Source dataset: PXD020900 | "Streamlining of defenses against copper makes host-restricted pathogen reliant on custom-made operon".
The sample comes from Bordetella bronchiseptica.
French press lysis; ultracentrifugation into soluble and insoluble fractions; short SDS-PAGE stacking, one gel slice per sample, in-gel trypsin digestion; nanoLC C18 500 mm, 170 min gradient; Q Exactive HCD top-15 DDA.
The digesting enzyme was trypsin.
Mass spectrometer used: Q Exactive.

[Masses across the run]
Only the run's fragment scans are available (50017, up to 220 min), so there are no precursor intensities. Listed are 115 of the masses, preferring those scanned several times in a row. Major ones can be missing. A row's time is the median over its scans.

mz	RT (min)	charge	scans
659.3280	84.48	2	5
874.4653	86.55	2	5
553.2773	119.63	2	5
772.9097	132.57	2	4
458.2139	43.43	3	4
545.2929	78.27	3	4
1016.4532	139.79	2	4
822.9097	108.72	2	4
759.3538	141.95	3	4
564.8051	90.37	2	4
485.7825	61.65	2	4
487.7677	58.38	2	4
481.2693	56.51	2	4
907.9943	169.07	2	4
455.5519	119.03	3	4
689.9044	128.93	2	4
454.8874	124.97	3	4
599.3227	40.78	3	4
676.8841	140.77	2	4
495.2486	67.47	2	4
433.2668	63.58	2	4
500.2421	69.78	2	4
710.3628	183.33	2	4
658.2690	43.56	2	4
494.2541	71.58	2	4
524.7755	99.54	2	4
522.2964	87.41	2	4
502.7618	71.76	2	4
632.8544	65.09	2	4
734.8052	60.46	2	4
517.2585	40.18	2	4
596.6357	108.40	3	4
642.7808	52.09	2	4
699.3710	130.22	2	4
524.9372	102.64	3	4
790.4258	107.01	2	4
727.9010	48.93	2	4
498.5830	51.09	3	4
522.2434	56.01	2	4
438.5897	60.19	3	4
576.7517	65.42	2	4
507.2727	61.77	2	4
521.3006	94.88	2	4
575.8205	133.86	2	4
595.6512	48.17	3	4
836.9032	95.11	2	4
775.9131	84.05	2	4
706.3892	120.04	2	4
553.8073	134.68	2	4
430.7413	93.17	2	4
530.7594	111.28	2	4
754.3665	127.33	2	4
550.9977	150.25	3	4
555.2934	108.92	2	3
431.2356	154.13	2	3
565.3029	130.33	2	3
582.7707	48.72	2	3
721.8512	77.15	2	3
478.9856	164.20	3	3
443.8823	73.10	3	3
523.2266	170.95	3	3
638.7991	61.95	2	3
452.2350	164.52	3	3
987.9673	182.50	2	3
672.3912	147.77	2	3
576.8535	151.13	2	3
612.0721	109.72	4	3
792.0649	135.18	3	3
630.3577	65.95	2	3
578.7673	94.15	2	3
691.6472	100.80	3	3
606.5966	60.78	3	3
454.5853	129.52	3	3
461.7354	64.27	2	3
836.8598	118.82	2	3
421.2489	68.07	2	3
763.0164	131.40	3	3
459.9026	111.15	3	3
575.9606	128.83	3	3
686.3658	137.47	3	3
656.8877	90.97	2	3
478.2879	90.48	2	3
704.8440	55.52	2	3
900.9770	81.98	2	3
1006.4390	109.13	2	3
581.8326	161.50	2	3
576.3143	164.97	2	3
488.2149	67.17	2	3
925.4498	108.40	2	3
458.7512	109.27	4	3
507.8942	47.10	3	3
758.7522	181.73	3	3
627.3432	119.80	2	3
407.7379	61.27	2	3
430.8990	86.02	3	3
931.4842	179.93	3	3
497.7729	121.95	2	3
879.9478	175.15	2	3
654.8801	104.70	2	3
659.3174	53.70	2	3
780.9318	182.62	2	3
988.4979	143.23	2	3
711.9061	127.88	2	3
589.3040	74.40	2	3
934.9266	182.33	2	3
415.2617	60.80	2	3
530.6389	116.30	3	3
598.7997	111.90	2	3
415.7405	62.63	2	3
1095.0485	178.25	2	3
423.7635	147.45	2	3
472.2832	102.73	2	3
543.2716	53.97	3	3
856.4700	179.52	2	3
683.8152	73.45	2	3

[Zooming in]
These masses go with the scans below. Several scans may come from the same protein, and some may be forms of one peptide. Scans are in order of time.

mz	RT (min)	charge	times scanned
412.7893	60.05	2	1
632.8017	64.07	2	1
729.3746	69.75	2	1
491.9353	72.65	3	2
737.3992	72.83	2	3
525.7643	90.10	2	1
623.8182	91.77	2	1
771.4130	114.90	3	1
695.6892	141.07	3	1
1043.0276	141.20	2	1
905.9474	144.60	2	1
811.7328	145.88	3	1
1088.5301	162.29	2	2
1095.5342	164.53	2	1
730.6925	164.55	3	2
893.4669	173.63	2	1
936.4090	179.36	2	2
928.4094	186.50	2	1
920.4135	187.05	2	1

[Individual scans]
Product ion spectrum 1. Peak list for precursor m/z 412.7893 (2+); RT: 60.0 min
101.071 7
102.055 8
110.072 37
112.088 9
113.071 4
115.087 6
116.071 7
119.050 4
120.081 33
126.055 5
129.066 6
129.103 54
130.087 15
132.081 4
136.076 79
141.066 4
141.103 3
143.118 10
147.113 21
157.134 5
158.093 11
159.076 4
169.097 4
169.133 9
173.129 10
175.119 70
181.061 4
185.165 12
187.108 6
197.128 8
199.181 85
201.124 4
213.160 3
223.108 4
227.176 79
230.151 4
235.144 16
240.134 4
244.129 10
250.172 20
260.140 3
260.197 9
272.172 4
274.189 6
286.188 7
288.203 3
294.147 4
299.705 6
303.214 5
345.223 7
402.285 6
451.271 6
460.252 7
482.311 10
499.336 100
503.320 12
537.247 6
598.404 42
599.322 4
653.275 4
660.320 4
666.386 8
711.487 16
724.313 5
Rank 1: ILVPVKR
Certainty: 99%
Fragment ions:
- 112.09: immonium R-NH3
- 158.09: y1-NH3
- 169.13: internal-VP-CO
- 175.12: y1
- 185.17: internal-LV-CO
- 197.13: internal-VP
- 199.18: a2
- 213.16: internal-LV
- 227.18: b2
- 250.17: y4^2
- 286.19: y2-NH3
- 299.71: y5^2
- 303.21: y2
- 402.29: y3
- 482.31: y4-NH3
- 499.34: y4
- 598.40: y5
- 711.49: y6

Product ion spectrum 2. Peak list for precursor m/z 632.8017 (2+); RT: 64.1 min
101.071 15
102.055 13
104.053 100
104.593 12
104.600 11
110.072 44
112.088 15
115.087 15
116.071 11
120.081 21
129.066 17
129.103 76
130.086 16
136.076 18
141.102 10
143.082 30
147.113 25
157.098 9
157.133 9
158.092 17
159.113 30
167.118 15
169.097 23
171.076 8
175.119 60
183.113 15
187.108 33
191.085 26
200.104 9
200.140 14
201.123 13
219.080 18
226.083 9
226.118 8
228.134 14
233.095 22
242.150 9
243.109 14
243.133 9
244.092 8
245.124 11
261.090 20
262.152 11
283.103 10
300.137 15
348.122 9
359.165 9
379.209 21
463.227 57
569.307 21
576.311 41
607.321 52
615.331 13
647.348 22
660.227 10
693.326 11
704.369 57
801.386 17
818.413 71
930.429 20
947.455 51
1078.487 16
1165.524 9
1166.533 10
Rank 1: VSMENGAISNSR
Certainty: 99%
Fragment ions:
- 101.07: internal-GA-CO
- 102.06: immonium E
- 104.05: immonium M
- 112.09: immonium R-NH3
- 129.07: internal-GA
- 158.09: y1-NH3
- 159.11: a2
- 169.10: b2-H2O
- 175.12: y1
- 183.11: internal-IS-H2O
- 187.11: b2
- 191.09: internal-SM-CO
- 201.12: internal-IS
- 219.08: internal-SM
- 226.08: internal-EN-H2O
- 233.10: internal-ME-CO
- 242.15: internal-GAI
- 243.11: internal-NGA
- 244.09: internal-EN
- 245.12: y2-NH3
- 261.09: internal-ME
- 262.15: y2
- 300.14: b3-H2O
- 348.12: internal-SME
- 359.17: y3-NH3
- 463.23: y4
- 576.31: y5
- 647.35: y6
- 704.37: y7
- 801.39: y8-NH3
- 818.41: y8
- 930.43: y9-NH3
- 947.46: y9
- 1078.49: y10
- 1165.52: y11
- 1166.53: y11 13C

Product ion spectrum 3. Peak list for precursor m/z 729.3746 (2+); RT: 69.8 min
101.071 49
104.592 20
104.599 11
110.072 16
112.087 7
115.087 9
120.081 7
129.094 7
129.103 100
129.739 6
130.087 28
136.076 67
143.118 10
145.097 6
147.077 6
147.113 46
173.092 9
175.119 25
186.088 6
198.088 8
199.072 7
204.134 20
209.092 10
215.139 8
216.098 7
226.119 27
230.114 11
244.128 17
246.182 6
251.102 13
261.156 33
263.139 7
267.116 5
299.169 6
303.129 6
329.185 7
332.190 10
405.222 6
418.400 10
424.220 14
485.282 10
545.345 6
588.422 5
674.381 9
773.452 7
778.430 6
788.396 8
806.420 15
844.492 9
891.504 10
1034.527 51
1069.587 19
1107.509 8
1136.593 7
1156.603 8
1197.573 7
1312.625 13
Rank 1: RTQVYGTIDYNK
Certainty: 90%
Fragment ions:
- 101.07: immonium Q
- 112.09: immonium R-NH3
- 129.10: y1-H2O
- 130.09: y1-NH3
- 136.08: immonium Y
- 147.11: y1
- 244.13: y2-NH3
- 261.16: y2
- 329.19: internal-TQV
- 424.22: y3
- 485.28: b4
- 788.40: b7-H2O
- 806.42: b7
- 1034.53: b9

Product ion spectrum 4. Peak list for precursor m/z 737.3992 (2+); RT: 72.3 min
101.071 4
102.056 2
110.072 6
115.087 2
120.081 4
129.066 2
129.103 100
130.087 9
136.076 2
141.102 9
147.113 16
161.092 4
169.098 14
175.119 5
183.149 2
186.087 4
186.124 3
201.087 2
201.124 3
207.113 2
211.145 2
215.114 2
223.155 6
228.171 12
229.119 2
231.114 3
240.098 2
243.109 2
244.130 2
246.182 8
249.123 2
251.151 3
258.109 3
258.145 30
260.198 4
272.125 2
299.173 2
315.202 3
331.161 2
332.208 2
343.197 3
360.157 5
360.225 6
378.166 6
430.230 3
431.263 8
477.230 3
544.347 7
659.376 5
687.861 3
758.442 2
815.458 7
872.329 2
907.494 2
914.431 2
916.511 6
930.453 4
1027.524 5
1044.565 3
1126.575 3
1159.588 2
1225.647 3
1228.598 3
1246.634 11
Rank 1: VKSDQTGVDIANVK
Certainty: 99%
Fragment ions:
- 101.07: immonium Q
- 129.10: y1-H2O
- 130.09: y1-NH3
- 147.11: y1
- 211.15: b2-NH3
- 228.17: b2
- 246.18: y2
- 258.15: internal-TGV
- 272.13: internal-GVD
- 299.17: internal-IAN
- 315.20: b3
- 331.16: internal-KSD
- 343.20: y3-NH3
- 360.23: y3
- 430.23: b4
- 431.26: y4
- 544.35: y5
- 659.38: y6
- 687.86: y13^2
- 758.44: y7
- 815.46: y8
- 916.51: y9
- 930.45: b9
- 1027.52: y10-NH3
- 1044.57: y10
- 1159.59: y11
- 1228.60: b12
- 1246.63: y12

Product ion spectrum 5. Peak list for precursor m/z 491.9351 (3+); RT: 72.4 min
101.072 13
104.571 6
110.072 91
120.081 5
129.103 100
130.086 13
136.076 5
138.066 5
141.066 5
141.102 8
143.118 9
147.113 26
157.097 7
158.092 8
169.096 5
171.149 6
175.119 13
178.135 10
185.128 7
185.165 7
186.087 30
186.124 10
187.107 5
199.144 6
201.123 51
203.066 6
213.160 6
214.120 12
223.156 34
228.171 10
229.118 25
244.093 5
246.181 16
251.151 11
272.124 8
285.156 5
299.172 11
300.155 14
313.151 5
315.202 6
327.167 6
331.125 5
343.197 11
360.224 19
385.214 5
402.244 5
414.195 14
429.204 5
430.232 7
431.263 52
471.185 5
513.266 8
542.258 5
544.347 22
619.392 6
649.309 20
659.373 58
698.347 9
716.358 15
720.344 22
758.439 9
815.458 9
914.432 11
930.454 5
Same neutral mass as scan 4, at another charge and at about the same time. Shared peaks include scan 4's y1, y2, y3, y4, y5, y6, y7 and y8.
Rank 1: VKSDQTGVDIANVK
Certainty: 99%
Fragment ions:
- 101.07: immonium Q
- 129.10: y1-H2O
- 130.09: y1-NH3
- 147.11: y1
- 228.17: b2
- 246.18: y2
- 272.12: internal-GVD
- 285.16: internal-ANV
- 299.17: internal-IAN
- 300.16: internal-DIA
- 315.20: b3
- 331.13: internal-SDQ
- 343.20: y3-NH3
- 360.22: y3
- 430.23: b4
- 431.26: y4
- 513.27: b10-H2O^2
- 544.35: y5
- 659.37: y6
- 698.35: b7-H2O
- 716.36: b7
- 758.44: y7
- 815.46: y8
- 930.45: b9
Likely co-fragmented peptide: HIVVLGHASC(+57.02)GGIR, charge 3, m/z 492.60; its peaks: y1 175.12, b2 251.15, y4 402.24, b6 619.39, y6 649.31, y7 720.34, y9 914.43

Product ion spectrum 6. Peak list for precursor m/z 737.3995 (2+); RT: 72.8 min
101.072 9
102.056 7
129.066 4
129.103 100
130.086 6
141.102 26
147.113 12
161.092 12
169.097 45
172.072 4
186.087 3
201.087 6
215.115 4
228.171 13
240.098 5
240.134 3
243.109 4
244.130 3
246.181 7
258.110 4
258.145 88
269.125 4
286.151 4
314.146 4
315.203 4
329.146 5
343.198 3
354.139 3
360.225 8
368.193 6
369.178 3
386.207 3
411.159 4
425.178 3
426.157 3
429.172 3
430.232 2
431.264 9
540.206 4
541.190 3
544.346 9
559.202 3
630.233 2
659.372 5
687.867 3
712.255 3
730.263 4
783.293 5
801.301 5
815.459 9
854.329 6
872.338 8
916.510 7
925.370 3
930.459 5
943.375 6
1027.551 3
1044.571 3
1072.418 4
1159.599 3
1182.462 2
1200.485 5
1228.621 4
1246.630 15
Same precursor as scan 4. Shared peaks include scan 4's y5, y6, y8, y9, y10, y11, y12 and y13^2.
Rank 1: VKSDQTGVDIANVK
Certainty: 99%
Fragment ions:
- 101.07: immonium Q
- 129.10: y1-H2O
- 130.09: y1-NH3
- 147.11: y1
- 228.17: b2
- 240.13: internal-TGV-H2O
- 246.18: y2
- 258.15: internal-TGV
- 315.20: b3
- 343.20: y3-NH3
- 360.23: y3
- 386.21: internal-QTGV
- 430.23: b4
- 431.26: y4
- 544.35: y5
- 659.37: y6
- 687.87: y13^2
- 815.46: y8
- 916.51: y9
- 930.46: b9
- 1027.55: y10-NH3
- 1044.57: y10
- 1159.60: y11
- 1228.62: b12
- 1246.63: y12

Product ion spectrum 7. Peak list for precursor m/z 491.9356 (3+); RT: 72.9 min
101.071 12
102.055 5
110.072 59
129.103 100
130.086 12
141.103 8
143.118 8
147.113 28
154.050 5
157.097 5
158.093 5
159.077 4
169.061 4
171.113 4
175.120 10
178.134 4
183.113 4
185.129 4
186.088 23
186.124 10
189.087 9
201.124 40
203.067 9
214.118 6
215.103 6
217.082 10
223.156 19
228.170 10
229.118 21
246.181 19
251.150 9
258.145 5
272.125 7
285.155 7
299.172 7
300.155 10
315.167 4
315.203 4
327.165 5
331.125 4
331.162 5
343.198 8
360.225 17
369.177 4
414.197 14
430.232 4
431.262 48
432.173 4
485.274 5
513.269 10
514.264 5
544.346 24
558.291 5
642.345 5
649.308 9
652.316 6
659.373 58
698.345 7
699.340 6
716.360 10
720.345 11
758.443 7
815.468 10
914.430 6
Same neutral mass as scan 6, in a different charge state and at about the same time. Shared peaks include that scan's b4, y1, y2, y3, y4, y5, y6 and y8.
Rank 1: VKSDQTGVDIANVK
Certainty: 99%
Fragment ions:
- 101.07: immonium Q
- 129.10: y1-H2O
- 130.09: y1-NH3
- 147.11: y1
- 228.17: b2
- 246.18: y2
- 258.15: internal-TGV
- 272.13: internal-GVD
- 285.16: internal-ANV
- 299.17: internal-IAN
- 300.16: internal-DIA
- 315.20: b3
- 331.13: internal-SDQ
- 331.16: internal-KSD
- 343.20: y3-NH3
- 360.23: y3
- 414.20: internal-DIAN
- 430.23: b4
- 431.26: y4
- 432.17: internal-SDQT
- 513.27: b10-H2O^2
- 544.35: y5
- 558.29: b5
- 642.35: y6-NH3
- 659.37: y6
- 698.35: b7-H2O
- 699.34: b7-NH3
- 716.36: b7
- 758.44: y7
- 815.47: y8

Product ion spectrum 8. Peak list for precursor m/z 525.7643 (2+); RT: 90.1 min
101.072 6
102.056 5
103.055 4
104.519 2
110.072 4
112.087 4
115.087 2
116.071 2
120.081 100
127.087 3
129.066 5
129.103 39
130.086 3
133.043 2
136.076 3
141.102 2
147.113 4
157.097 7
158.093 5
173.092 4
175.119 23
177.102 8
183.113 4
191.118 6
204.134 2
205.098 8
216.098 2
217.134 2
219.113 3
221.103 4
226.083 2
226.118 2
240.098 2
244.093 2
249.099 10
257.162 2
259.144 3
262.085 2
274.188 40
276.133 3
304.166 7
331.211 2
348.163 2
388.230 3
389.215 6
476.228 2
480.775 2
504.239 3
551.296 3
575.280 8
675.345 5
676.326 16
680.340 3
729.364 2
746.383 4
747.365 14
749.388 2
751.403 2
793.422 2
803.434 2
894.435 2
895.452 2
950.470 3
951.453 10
Rank 1: unassigned
Seems to contain ions of: VGFATADNVR, charge 2, m/z 525.27; its peaks: b2 157.10, y1 175.12, y2 274.19, b3 304.17, y3 388.23, y6 675.35, y7 746.38, y9 950.47

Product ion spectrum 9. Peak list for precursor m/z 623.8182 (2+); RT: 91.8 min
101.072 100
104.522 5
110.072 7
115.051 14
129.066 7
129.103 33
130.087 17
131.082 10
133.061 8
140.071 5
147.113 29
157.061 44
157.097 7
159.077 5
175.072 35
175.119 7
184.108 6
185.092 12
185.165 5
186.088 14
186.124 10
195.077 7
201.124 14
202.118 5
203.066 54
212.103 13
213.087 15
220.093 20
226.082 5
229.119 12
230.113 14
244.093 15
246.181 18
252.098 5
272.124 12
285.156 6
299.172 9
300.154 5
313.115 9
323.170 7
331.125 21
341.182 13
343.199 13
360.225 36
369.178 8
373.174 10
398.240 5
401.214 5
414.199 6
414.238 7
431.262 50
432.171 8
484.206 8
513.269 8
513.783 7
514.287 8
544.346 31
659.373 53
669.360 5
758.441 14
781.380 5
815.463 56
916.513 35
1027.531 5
Relative to scan 5, this peptide measures about 227.16 Da lighter. Shared peaks include that scan's y1, y2, y3, y4, y5, y6, y7 and y8. Moved by the same mass: that scan's b4 to 203.07 (b2 here).
Rank 1: SDQTGVDIANVK
Certainty: 99%
Fragment ions:
- 101.07: immonium Q
- 129.10: y1-H2O
- 130.09: y1-NH3
- 131.08: internal-TG-CO
- 147.11: y1
- 157.10: internal-GV
- 159.08: internal-TG
- 175.07: a2
- 186.09: internal-AN
- 201.12: internal-DI-CO
- 202.12: internal-QT-CO
- 203.07: b2
- 212.10: internal-QT-H2O
- 229.12: internal-DI
- 230.11: internal-QT
- 244.09: internal-DQ
- 246.18: y2
- 272.12: internal-GVD
- 285.16: internal-ANV
- 299.17: internal-IAN
- 300.15: internal-DIA
- 313.12: b3-H2O
- 331.13: b3
- 343.20: y3-NH3
- 360.23: y3
- 373.17: internal-TGVD
- 398.24: internal-IANV
- 414.20: internal-DIAN
- 414.24: y4-NH3
- 431.26: y4
- 432.17: b4
- 513.78: y10-H2O^2
- 514.29: y10-H2O^2 13C
- 544.35: y5
- 659.37: y6
- 758.44: y7
- 815.46: y8
- 916.51: y9

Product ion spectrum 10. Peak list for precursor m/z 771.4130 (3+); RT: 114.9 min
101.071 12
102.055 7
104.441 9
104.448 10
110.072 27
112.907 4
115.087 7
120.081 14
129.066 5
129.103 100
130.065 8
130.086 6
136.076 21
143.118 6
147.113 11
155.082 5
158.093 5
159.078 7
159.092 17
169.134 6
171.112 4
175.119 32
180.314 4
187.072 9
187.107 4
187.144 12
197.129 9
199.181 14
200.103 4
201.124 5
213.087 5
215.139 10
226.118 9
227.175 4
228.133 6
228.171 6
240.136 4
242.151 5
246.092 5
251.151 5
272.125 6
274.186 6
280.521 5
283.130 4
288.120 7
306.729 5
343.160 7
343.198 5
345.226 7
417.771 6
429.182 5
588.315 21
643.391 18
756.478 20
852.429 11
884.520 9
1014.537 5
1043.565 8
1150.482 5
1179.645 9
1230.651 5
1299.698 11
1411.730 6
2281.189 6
Rank 1: VKDAATGEIQGDDKQIGAAVGIR
Certainty: 90%
Fragment ions:
- 101.07: immonium Q
- 102.06: immonium E
- 158.09: y1-NH3
- 175.12: y1
- 228.17: b2
- 343.20: b3
- 345.23: y3
- 643.39: y7
- 756.48: y8
- 884.52: y9
- 1299.70: y13

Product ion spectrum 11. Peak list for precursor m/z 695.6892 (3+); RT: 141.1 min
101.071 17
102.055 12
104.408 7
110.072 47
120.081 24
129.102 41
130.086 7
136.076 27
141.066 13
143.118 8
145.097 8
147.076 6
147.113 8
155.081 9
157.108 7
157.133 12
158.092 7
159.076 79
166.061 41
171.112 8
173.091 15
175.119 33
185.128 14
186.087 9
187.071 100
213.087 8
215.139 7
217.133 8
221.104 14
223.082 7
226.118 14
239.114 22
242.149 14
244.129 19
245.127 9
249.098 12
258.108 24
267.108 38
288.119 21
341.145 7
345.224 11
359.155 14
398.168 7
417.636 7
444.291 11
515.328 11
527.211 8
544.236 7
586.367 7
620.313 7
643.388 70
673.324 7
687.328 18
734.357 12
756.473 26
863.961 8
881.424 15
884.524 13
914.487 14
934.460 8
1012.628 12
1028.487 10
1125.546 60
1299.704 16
Relative to scan 10, this peptide measures about 227.17 Da lighter. Recurring here: that scan's y1, y3, y7, y8, y9 and y13.
Rank 1: DAATGEIQGDDKQIGAAVGIR
Certainty: 99%
Fragment ions:
- 101.07: immonium Q
- 102.06: immonium E
- 143.12: internal-IG-CO
- 145.10: internal-AT-CO
- 155.08: internal-AT-H2O
- 157.11: y1-H2O
- 158.09: y1-NH3
- 159.08: a2
- 171.11: internal-IG
- 173.09: internal-AT
- 175.12: y1
- 186.09: internal-QG
- 187.07: b2
- 242.15: internal-IQ
- 244.13: internal-DK
- 258.11: b3
- 288.12: internal-TGE
- 341.15: b4-H2O
- 345.22: y3
- 359.16: b4
- 398.17: b5-H2O
- 444.29: y4
- 515.33: y5
- 527.21: b6-H2O
- 586.37: y6
- 643.39: y7
- 756.47: y8
- 863.96: y17^2
- 884.52: y9
- 914.49: y18^2
- 1012.63: y10
- 1299.70: y13

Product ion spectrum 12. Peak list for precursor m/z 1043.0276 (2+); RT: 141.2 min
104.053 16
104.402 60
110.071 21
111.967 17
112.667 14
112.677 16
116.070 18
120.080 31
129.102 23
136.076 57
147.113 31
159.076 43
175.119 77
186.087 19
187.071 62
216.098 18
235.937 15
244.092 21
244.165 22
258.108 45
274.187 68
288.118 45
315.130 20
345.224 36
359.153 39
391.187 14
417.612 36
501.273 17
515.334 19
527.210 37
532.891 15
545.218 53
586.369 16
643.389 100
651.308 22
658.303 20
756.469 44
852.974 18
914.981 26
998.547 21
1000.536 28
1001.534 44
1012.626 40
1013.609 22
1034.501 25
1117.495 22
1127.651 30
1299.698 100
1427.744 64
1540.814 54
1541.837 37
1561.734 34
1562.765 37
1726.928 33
The same neutral mass as scan 11, in a different charge state and at about the same time. The peaks in common include scan 11's y1, y3, y5, y6, y7, y8, y10 and y13.
Rank 1: DAATGEIQGDDKQIGAAVGIR
Certainty: 99%
Fragment ions:
- 159.08: a2
- 175.12: y1
- 186.09: internal-QG
- 187.07: b2
- 258.11: b3
- 288.12: internal-TGE
- 345.22: y3
- 359.15: b4
- 515.33: y5
- 527.21: b6-H2O
- 545.22: b6
- 586.37: y6
- 643.39: y7
- 658.30: b7
- 756.47: y8
- 1012.63: y10
- 1127.65: y11
- 1299.70: y13
- 1427.74: y14

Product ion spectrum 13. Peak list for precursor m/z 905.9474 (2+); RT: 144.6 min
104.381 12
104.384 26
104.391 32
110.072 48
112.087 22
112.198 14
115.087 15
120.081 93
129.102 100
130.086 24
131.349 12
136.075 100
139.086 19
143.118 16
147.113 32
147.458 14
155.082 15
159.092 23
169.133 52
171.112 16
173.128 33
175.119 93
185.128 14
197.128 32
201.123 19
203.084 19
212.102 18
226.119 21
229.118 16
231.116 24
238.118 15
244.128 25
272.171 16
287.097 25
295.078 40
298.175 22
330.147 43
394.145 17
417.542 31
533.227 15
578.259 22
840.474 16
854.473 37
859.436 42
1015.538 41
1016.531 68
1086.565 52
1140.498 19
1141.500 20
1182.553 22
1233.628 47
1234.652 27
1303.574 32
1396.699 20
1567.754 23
Rank 1: KDNGYFAGVTWQATPR
Certainty: 99%
Fragment ions:
- 112.09: immonium R-NH3
- 120.08: immonium F
- 136.08: immonium Y
- 159.09: immonium W
- 175.12: y1
- 226.12: b2-H2O
- 244.13: b2
- 272.17: y2
- 287.10: internal-DNG
- 578.26: b5
- 859.44: y7
- 1015.54: y9
- 1086.57: y10
- 1233.63: y11
- 1396.70: y12
- 1567.75: y14

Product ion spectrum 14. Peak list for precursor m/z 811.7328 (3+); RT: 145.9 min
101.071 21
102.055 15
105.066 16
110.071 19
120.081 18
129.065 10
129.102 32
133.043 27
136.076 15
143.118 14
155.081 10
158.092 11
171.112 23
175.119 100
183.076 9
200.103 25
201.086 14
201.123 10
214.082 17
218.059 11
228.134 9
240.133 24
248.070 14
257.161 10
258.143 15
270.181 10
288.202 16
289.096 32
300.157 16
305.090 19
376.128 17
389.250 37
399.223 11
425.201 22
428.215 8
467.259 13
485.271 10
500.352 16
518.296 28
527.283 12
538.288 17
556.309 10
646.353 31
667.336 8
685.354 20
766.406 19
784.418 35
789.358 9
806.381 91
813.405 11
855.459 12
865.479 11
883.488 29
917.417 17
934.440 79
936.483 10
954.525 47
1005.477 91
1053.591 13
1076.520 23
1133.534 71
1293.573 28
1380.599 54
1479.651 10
Rank 1: EKGAVAEVVAVSC(+57.02)GAAQC(+57.02)QETLR
Certainty: 99%
Fragment ions:
- 101.07: immonium Q
- 102.06: a1
- 129.07: internal-GA
- 133.04: immonium C(cam)
- 143.12: internal-AV-CO
- 158.09: y1-NH3
- 171.11: internal-AV
- 175.12: y1
- 183.08: internal-AE-H2O
- 200.10: internal-AQ
- 201.09: internal-AE
- 218.06: internal-C(+57.02)G
- 228.13: internal-GAV
- 240.13: b2-H2O
- 248.07: internal-SC(+57.02)
- 257.16: internal-KGA
- 258.14: b2
- 270.18: internal-VVA
- 288.20: y2
- 289.10: internal-QC(+57.02)
- 300.16: internal-VAE
- 305.09: internal-SC(+57.02)G
- 376.13: internal-SC(+57.02)GA
- 389.25: y3
- 399.22: internal-VAEV
- 467.26: b5-H2O
- 485.27: b5
- 518.30: y4
- 556.31: b6
- 646.35: y5
- 667.34: b7-H2O
- 685.35: b7
- 766.41: b8-H2O
- 784.42: b8
- 789.36: y6-NH3
- 806.38: y6
- 865.48: b9-H2O
- 883.49: b9
- 917.42: y7-NH3
- 934.44: y7
- 954.53: b10
- 1005.48: y8
- 1053.59: b11
- 1076.52: y9
- 1133.53: y10
- 1293.57: y11
- 1380.60: y12

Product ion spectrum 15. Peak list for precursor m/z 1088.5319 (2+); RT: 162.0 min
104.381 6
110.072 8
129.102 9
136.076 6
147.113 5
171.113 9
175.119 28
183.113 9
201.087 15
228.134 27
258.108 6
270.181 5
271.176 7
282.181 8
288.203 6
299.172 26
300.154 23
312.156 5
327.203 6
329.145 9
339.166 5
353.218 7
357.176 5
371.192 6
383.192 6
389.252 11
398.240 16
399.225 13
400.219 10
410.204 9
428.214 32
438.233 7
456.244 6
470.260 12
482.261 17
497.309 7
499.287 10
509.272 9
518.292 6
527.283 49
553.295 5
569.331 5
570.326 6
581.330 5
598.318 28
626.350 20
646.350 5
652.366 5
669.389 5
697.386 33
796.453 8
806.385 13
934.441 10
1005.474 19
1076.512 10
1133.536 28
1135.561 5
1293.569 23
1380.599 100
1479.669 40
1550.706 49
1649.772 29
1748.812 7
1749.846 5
Compared with scan 14, the neutral mass is about 257.13 Da lighter. Recurring here: that scan's y5, y6, y7, y8, y9, y10, y11 and y12. Moved by the same mass: that scan's b8 to 527.28 (b6 here), b9 to 626.35 (b7 here), b10 to 697.39 (b8 here), b11 to 796.45 (b9 here).
Rank 1: GAVAEVVAVSC(+57.02)GAAQC(+57.02)QETLR
Certainty: 99%
Fragment ions:
- 171.11: internal-AV
- 175.12: y1
- 201.09: internal-AE
- 228.13: b3
- 258.11: internal-QE
- 270.18: internal-VVA
- 271.18: y2-NH3
- 288.20: y2
- 299.17: b4
- 300.15: internal-VAE
- 371.19: internal-AVAE
- 389.25: y3
- 399.23: internal-VAEV
- 400.22: a5
- 410.20: b5-H2O
- 428.21: b5
- 499.29: a6
- 509.27: b6-H2O
- 518.29: y4
- 527.28: b6
- 626.35: b7
- 646.35: y5
- 669.39: a8
- 697.39: b8
- 796.45: b9
- 806.39: y6
- 934.44: y7
- 1005.47: y8
- 1076.51: y9
- 1133.54: y10
- 1293.57: y11
- 1380.60: y12
- 1479.67: y13
- 1550.71: y14
- 1649.77: y15

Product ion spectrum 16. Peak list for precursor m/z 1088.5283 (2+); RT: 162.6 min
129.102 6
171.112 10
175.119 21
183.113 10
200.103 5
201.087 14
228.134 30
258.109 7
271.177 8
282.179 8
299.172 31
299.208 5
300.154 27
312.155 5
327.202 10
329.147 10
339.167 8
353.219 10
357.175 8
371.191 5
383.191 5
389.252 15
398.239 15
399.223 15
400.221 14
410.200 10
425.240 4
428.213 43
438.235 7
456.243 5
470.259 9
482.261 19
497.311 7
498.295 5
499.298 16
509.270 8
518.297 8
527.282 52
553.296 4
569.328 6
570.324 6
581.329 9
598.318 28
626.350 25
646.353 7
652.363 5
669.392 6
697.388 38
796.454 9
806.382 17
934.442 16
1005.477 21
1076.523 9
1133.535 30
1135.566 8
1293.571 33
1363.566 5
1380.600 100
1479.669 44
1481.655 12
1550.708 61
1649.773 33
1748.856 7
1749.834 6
The same precursor as scan 15. Shared peaks include that scan's y8, y9, y10, y11, y12, y13, y14 and y15.
Rank 1: GAVAEVVAVSC(+57.02)GAAQC(+57.02)QETLR
Certainty: 99%
Fragment ions:
- 171.11: internal-AV
- 175.12: y1
- 200.10: internal-AQ
- 201.09: internal-AE
- 228.13: b3
- 258.11: internal-QE
- 271.18: y2-NH3
- 299.17: b4
- 300.15: internal-VAE
- 371.19: internal-AVAE
- 389.25: y3
- 399.22: internal-VAEV
- 400.22: a5
- 410.20: b5-H2O
- 428.21: b5
- 509.27: b6-H2O
- 518.30: y4
- 527.28: b6
- 626.35: b7
- 646.35: y5
- 669.39: a8
- 697.39: b8
- 796.45: b9
- 806.38: y6
- 934.44: y7
- 1005.48: y8
- 1076.52: y9
- 1133.54: y10
- 1293.57: y11
- 1363.57: y12-NH3
- 1380.60: y12
- 1479.67: y13
- 1550.71: y14
- 1649.77: y15
- 1748.86: y16

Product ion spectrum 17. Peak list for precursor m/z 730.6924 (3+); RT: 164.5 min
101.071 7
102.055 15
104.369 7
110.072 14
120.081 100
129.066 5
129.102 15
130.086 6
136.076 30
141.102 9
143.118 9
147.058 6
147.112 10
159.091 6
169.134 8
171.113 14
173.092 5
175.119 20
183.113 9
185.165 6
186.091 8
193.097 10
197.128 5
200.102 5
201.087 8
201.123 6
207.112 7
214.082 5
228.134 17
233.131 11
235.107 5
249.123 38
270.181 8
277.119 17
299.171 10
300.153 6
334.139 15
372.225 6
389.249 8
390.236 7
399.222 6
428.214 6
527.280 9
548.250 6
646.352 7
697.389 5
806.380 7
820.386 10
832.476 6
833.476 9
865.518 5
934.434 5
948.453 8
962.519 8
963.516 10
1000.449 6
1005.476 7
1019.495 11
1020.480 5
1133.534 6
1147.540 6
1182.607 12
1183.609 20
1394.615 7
Compared with scan 15, this peptide measures about 14.01 Da heavier. Shared peaks include that scan's b3, b4, b5, b6, b8, y1, y3 and y5. Moved by the same mass: scan 15's y7 to 948.45, y8 to 1019.50, y12 to 1394.62.
Rank 1: GAVAEVVAVSC(+57.02)GAAQC(+71.04)QETLR
Certainty: 75%
Competing matches: another sequence or form, probability 25%
Fragment ions:
- 101.07: a2
- 102.06: immonium E
- 129.07: b2
- 175.12: y1
- 200.10: internal-GAA
- 228.13: b3
- 270.18: internal-VVA
- 299.17: b4
- 300.15: internal-VAE
- 372.23: y3-NH3
- 389.25: y3
- 399.22: internal-VAEV
- 428.21: b5
- 527.28: b6
- 646.35: y5
- 697.39: b8
- 948.45: y7
- 1019.50: y8
- 1394.62: y12

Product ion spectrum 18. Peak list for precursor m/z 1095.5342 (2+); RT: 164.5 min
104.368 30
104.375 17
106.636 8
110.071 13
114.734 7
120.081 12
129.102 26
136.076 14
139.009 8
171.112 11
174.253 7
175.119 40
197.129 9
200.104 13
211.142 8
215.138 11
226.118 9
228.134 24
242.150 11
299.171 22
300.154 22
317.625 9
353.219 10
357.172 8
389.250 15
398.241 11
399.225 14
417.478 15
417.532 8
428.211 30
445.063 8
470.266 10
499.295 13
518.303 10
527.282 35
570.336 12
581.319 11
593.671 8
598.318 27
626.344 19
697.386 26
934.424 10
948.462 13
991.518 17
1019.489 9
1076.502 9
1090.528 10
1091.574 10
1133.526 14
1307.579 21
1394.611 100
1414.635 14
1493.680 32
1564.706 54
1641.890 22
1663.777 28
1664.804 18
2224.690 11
Relative to scan 15, the neutral mass is about 14.00 Da heavier. Shared peaks include that scan's b7, b8, y1, y3, y4, y7, y9 and y10. Moved by the same mass: scan 15's y11 to 1307.58, y12 to 1394.61, y13 to 1493.68, y14 to 1564.71, y15 to 1663.78.
Rank 1: GAVAEVVAVSC(+71.04)GAAQC(+57.02)QETLR
Certainty: 90%
Fragment ions:
- 171.11: internal-AV
- 175.12: y1
- 197.13: internal-TL-H2O
- 200.10: internal-AQ
- 215.14: internal-TL
- 228.13: b3
- 242.15: internal-AVA
- 299.17: b4
- 300.15: internal-VAE
- 389.25: y3
- 399.23: internal-VAEV
- 428.21: b5
- 518.30: y4
- 527.28: b6
- 626.34: b7
- 697.39: b8
- 934.42: y7
- 1076.50: y9
- 1133.53: y10
- 1307.58: y11
- 1394.61: y12
- 1493.68: y13
- 1564.71: y14
- 1663.78: y15

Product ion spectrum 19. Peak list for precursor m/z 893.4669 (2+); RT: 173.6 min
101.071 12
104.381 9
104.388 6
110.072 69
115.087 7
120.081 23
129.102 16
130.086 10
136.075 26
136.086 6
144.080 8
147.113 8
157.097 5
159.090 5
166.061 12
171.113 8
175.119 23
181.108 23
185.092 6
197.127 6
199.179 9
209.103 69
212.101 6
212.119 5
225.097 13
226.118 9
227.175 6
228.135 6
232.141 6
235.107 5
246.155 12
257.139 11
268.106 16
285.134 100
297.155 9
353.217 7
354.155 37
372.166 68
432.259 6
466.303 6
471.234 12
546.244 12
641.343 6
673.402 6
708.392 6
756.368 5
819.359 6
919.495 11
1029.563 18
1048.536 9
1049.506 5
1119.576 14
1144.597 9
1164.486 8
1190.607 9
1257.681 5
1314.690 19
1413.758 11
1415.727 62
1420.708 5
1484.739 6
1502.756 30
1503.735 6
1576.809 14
Rank 1: HAYVGLDGGEIGAISLGR with an M+1 precursor
Certainty: 99%
Fragment ions:
- 110.07: immonium H
- 129.10: internal-VG-CO
- 136.08: immonium Y
- 157.10: internal-VG
- 171.11: internal-GL
- 175.12: y1
- 181.11: a2
- 209.10: b2
- 232.14: y2
- 235.11: internal-AY
- 354.16: b3-H2O
- 372.17: b3
- 432.26: y4
- 471.23: b4
- 641.34: b6
- 673.40: y7
- 756.37: b7
- 1029.56: y11
- 1144.60: y12
- 1257.68: y13
- 1314.69: y14
- 1413.76: y15
- 1576.81: y16

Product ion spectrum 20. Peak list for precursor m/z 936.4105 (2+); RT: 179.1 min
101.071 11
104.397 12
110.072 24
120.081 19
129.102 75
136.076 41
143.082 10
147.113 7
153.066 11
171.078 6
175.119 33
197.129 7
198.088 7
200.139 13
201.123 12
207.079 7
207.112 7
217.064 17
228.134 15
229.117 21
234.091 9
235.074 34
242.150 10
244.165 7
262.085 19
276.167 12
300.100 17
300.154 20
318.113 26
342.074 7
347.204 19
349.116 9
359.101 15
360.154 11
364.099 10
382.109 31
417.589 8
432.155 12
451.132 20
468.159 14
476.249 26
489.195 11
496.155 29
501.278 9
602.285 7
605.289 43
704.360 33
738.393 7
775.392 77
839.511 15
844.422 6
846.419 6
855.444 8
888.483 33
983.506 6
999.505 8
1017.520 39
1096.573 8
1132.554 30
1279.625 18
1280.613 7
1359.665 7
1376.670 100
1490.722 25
Rank 1: M(+15.99)SM(+15.99)NPFDEIAVEEATR
Certainty: 99%
Fragment ions:
- 120.08: immonium F
- 171.08: b2-CH4SO
- 175.12: y1
- 201.12: internal-VE-CO
- 207.08: a2
- 217.06: b2-H2O
- 229.12: internal-VE
- 234.09: internal-M(+15.99)N-CO
- 235.07: b2
- 262.09: internal-M(+15.99)N
- 276.17: y2
- 300.15: internal-AVE
- 318.11: b3-CH4SO
- 347.20: y3
- 349.12: internal-SM(+15.99)N
- 360.15: internal-PFD
- 364.10: b3-H2O
- 382.11: b3
- 432.16: b4-CH4SO
- 468.16: a4
- 476.25: y4
- 489.20: internal-PFDE
- 496.16: b4
- 602.29: internal-PFDEI
- 605.29: y5
- 704.36: y6
- 775.39: y7
- 888.48: y8
- 999.51: y9-H2O
- 1017.52: y9
- 1132.55: y10
- 1279.63: y11
- 1359.67: y12-NH3
- 1376.67: y12
- 1490.72: y13

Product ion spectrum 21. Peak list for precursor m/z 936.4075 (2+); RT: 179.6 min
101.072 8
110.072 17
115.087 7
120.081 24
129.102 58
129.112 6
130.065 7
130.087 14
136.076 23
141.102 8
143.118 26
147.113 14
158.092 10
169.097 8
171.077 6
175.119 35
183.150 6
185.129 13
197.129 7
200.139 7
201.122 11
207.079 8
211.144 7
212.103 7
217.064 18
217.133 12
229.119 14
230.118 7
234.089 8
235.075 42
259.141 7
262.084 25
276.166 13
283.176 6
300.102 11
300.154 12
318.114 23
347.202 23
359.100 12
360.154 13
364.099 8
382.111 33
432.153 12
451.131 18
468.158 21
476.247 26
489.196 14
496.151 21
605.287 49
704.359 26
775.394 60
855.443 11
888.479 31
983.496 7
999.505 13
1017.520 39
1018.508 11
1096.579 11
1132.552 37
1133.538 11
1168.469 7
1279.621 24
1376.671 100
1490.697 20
The same precursor as scan 20. Recurring here: that scan's y6, y7, y8, y9, y10, y11, y12 and y13.
Rank 1: M(+15.99)SM(+15.99)NPFDEIAVEEATR
Certainty: 99%
Fragment ions:
- 120.08: immonium F
- 158.09: y1-NH3
- 171.08: b2-CH4SO
- 175.12: y1
- 185.13: internal-IA
- 201.12: internal-VE-CO
- 207.08: a2
- 212.10: internal-NP
- 217.06: b2-H2O
- 229.12: internal-VE
- 234.09: internal-M(+15.99)N-CO
- 235.08: b2
- 259.14: y2-NH3
- 262.08: internal-M(+15.99)N
- 276.17: y2
- 300.15: internal-AVE
- 318.11: b3-CH4SO
- 347.20: y3
- 360.15: internal-PFD
- 364.10: b3-H2O
- 382.11: b3
- 432.15: b4-CH4SO
- 468.16: a4
- 476.25: y4
- 489.20: internal-PFDE
- 496.15: b4
- 605.29: y5
- 704.36: y6
- 775.39: y7
- 888.48: y8
- 999.51: y9-H2O
- 1017.52: y9
- 1132.55: y10
- 1168.47: b10
- 1279.62: y11
- 1376.67: y12
- 1490.70: y13

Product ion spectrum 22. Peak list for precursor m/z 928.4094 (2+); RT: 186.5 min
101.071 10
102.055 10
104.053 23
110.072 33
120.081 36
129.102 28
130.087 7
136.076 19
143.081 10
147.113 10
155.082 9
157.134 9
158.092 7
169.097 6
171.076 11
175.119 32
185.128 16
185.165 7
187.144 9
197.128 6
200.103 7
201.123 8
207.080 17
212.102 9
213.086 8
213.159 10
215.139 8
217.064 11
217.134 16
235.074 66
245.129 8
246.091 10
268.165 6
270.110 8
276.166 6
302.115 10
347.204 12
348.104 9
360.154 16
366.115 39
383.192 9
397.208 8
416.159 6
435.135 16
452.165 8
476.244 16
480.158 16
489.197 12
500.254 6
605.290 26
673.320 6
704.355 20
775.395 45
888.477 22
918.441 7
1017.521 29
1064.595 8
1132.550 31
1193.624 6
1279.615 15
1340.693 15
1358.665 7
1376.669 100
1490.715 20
Against scan 21, this peptide measures about 16.00 Da lighter. Recurring here: that scan's y6, y7, y8, y9, y10, y11, y12 and y13. Moved by the same mass: that scan's b3 to 366.12, b4 to 480.16.
Rank 1: M(+15.99)SMNPFDEIAVEEATR
Certainty: 99%
Fragment ions:
- 102.06: immonium E
- 104.05: immonium M
- 120.08: immonium F
- 157.13: internal-IA-CO
- 158.09: y1-NH3
- 171.08: b2-CH4SO
- 175.12: y1
- 185.13: internal-IA
- 207.08: a2
- 212.10: internal-NP
- 217.06: b2-H2O
- 217.13: internal-PF-CO
- 235.07: b2
- 245.13: internal-PF
- 246.09: internal-MN
- 276.17: y2
- 302.12: b3-CH4SO
- 347.20: y3
- 348.10: b3-H2O
- 360.15: internal-PFD
- 366.12: b3
- 416.16: b4-CH4SO
- 452.17: a4
- 476.24: y4
- 480.16: b4
- 489.20: internal-PFDE
- 500.25: y9-H2O^2
- 605.29: y5
- 673.32: internal-PFDEIA
- 704.36: y6
- 775.40: y7
- 888.48: y8
- 1017.52: y9
- 1132.55: y10
- 1279.62: y11
- 1358.67: y12-H2O
- 1376.67: y12
- 1490.72: y13

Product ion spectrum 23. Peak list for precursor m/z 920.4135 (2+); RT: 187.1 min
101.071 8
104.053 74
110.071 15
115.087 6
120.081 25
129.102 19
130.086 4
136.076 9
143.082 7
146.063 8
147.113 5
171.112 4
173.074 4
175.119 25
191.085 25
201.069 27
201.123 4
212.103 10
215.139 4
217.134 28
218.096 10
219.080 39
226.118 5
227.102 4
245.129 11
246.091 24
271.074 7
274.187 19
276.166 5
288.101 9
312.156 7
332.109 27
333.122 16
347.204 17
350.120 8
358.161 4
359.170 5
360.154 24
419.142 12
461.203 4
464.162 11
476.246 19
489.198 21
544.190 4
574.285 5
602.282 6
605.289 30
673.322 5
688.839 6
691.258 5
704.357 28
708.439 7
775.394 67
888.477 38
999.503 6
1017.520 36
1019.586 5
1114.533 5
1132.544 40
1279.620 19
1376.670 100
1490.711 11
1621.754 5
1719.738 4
Compared with scan 22, this peptide measures about 15.99 Da lighter. Shared peaks include scan 22's y6, y7, y8, y9, y10, y11, y12 and y13. Shifted by that mass: scan 22's b2 to 219.08, b3 to 350.12, b4 to 464.16.
Rank 1: MSMNPFDEIAVEEATR
Certainty: 99%
Fragment ions:
- 104.05: immonium M
- 120.08: immonium F
- 171.11: internal-AV
- 175.12: y1
- 191.09: a2
- 201.07: b2-H2O
- 212.10: internal-NP
- 217.13: internal-PF-CO
- 218.10: internal-MN-CO
- 219.08: b2
- 245.13: internal-PF
- 246.09: internal-MN
- 276.17: y2
- 332.11: b3-H2O
- 333.12: internal-SMN
- 347.20: y3
- 350.12: b3
- 358.16: internal-DEI
- 359.17: internal-NPF
- 360.15: internal-PFD
- 464.16: b4
- 476.25: y4
- 489.20: internal-PFDE
- 544.19: b5-NH3
- 602.28: internal-PFDEI
- 605.29: y5
- 673.32: internal-PFDEIA
- 688.84: y12^2
- 691.26: b6-NH3
- 704.36: y6
- 775.39: y7
- 888.48: y8
- 999.50: y9-H2O
- 1017.52: y9
- 1114.53: y10-H2O
- 1132.54: y10
- 1279.62: y11
- 1376.67: y12
- 1490.71: y13
- 1621.75: y14

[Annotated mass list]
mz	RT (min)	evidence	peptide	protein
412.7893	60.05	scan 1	ILVPVKR	Electron transfer flavoprotein subunit beta (A0ABR4RK87)
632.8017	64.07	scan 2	VSMENGAISNSR	Gram-negative porin (A0ABR4RQ63)
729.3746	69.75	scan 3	RTQVYGTIDYNK	Gram-negative porin (A0ABR4RQ63)
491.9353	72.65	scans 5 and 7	VKSDQTGVDIANVK	Electron transfer flavoprotein subunit beta (A0ABR4RK87)
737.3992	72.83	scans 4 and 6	VKSDQTGVDIANVK	Electron transfer flavoprotein subunit beta (A0ABR4RK87)
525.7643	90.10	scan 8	no label	-
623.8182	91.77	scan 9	SDQTGVDIANVK	Electron transfer flavoprotein subunit beta (A0ABR4RK87)
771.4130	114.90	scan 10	VKDAATGEIQGDDKQIGAAVGIR	Gram-negative porin (A0ABR4RQ63)
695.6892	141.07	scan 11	DAATGEIQGDDKQIGAAVGIR	Gram-negative porin (A0ABR4RQ63)
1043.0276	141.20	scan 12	DAATGEIQGDDKQIGAAVGIR	Gram-negative porin (A0ABR4RQ63)
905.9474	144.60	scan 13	KDNGYFAGVTWQATPR	Gram-negative porin (A0ABR4RQ63)
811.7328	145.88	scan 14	EKGAVAEVVAVSC(+57.02)GAAQC(+57.02)QETLR	Electron transfer flavoprotein subunit beta (A0ABR4RK87)
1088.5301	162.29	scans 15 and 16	GAVAEVVAVSC(+57.02)GAAQC(+57.02)QETLR	Electron transfer flavoprotein subunit beta (A0ABR4RK87)
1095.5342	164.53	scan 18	GAVAEVVAVSC(+71.04)GAAQC(+57.02)QETLR	Electron transfer flavoprotein subunit beta (A0ABR4RK87)
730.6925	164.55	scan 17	GAVAEVVAVSC(+57.02)GAAQC(+71.04)QETLR (uncertain)	Electron transfer flavoprotein subunit beta (A0ABR4RK87), if the peptide is right
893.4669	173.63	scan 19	HAYVGLDGGEIGAISLGR with an M+1 precursor	Gram-negative porin (A0ABR4RQ63)
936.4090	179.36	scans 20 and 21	M(+15.99)SM(+15.99)NPFDEIAVEEATR	Electron transfer flavoprotein subunit beta (A0ABR4RK87)
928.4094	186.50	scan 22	M(+15.99)SMNPFDEIAVEEATR	Electron transfer flavoprotein subunit beta (A0ABR4RK87)
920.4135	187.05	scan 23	MSMNPFDEIAVEEATR	Electron transfer flavoprotein subunit beta (A0ABR4RK87)

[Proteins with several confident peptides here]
- Scans 1, 4, 5, 6, 7, 9, 14, 15, 16, 18, 20, 21, 22 and 23: 6 peptides of Electron transfer flavoprotein subunit beta (etfB_5, A0ABR4RK87). These scans cover residues 3-9, 19-48 and 51-73 of its 249 residues. Scan 17 may belong here too.
- Scans 2, 3, 10, 11, 12, 13 and 19: 6 peptides of Gram-negative porin (L490_4375, A0ABR4RQ63). These scans cover residues 48-59, 99-116, 264-279 and 317-351 of its 354 residues.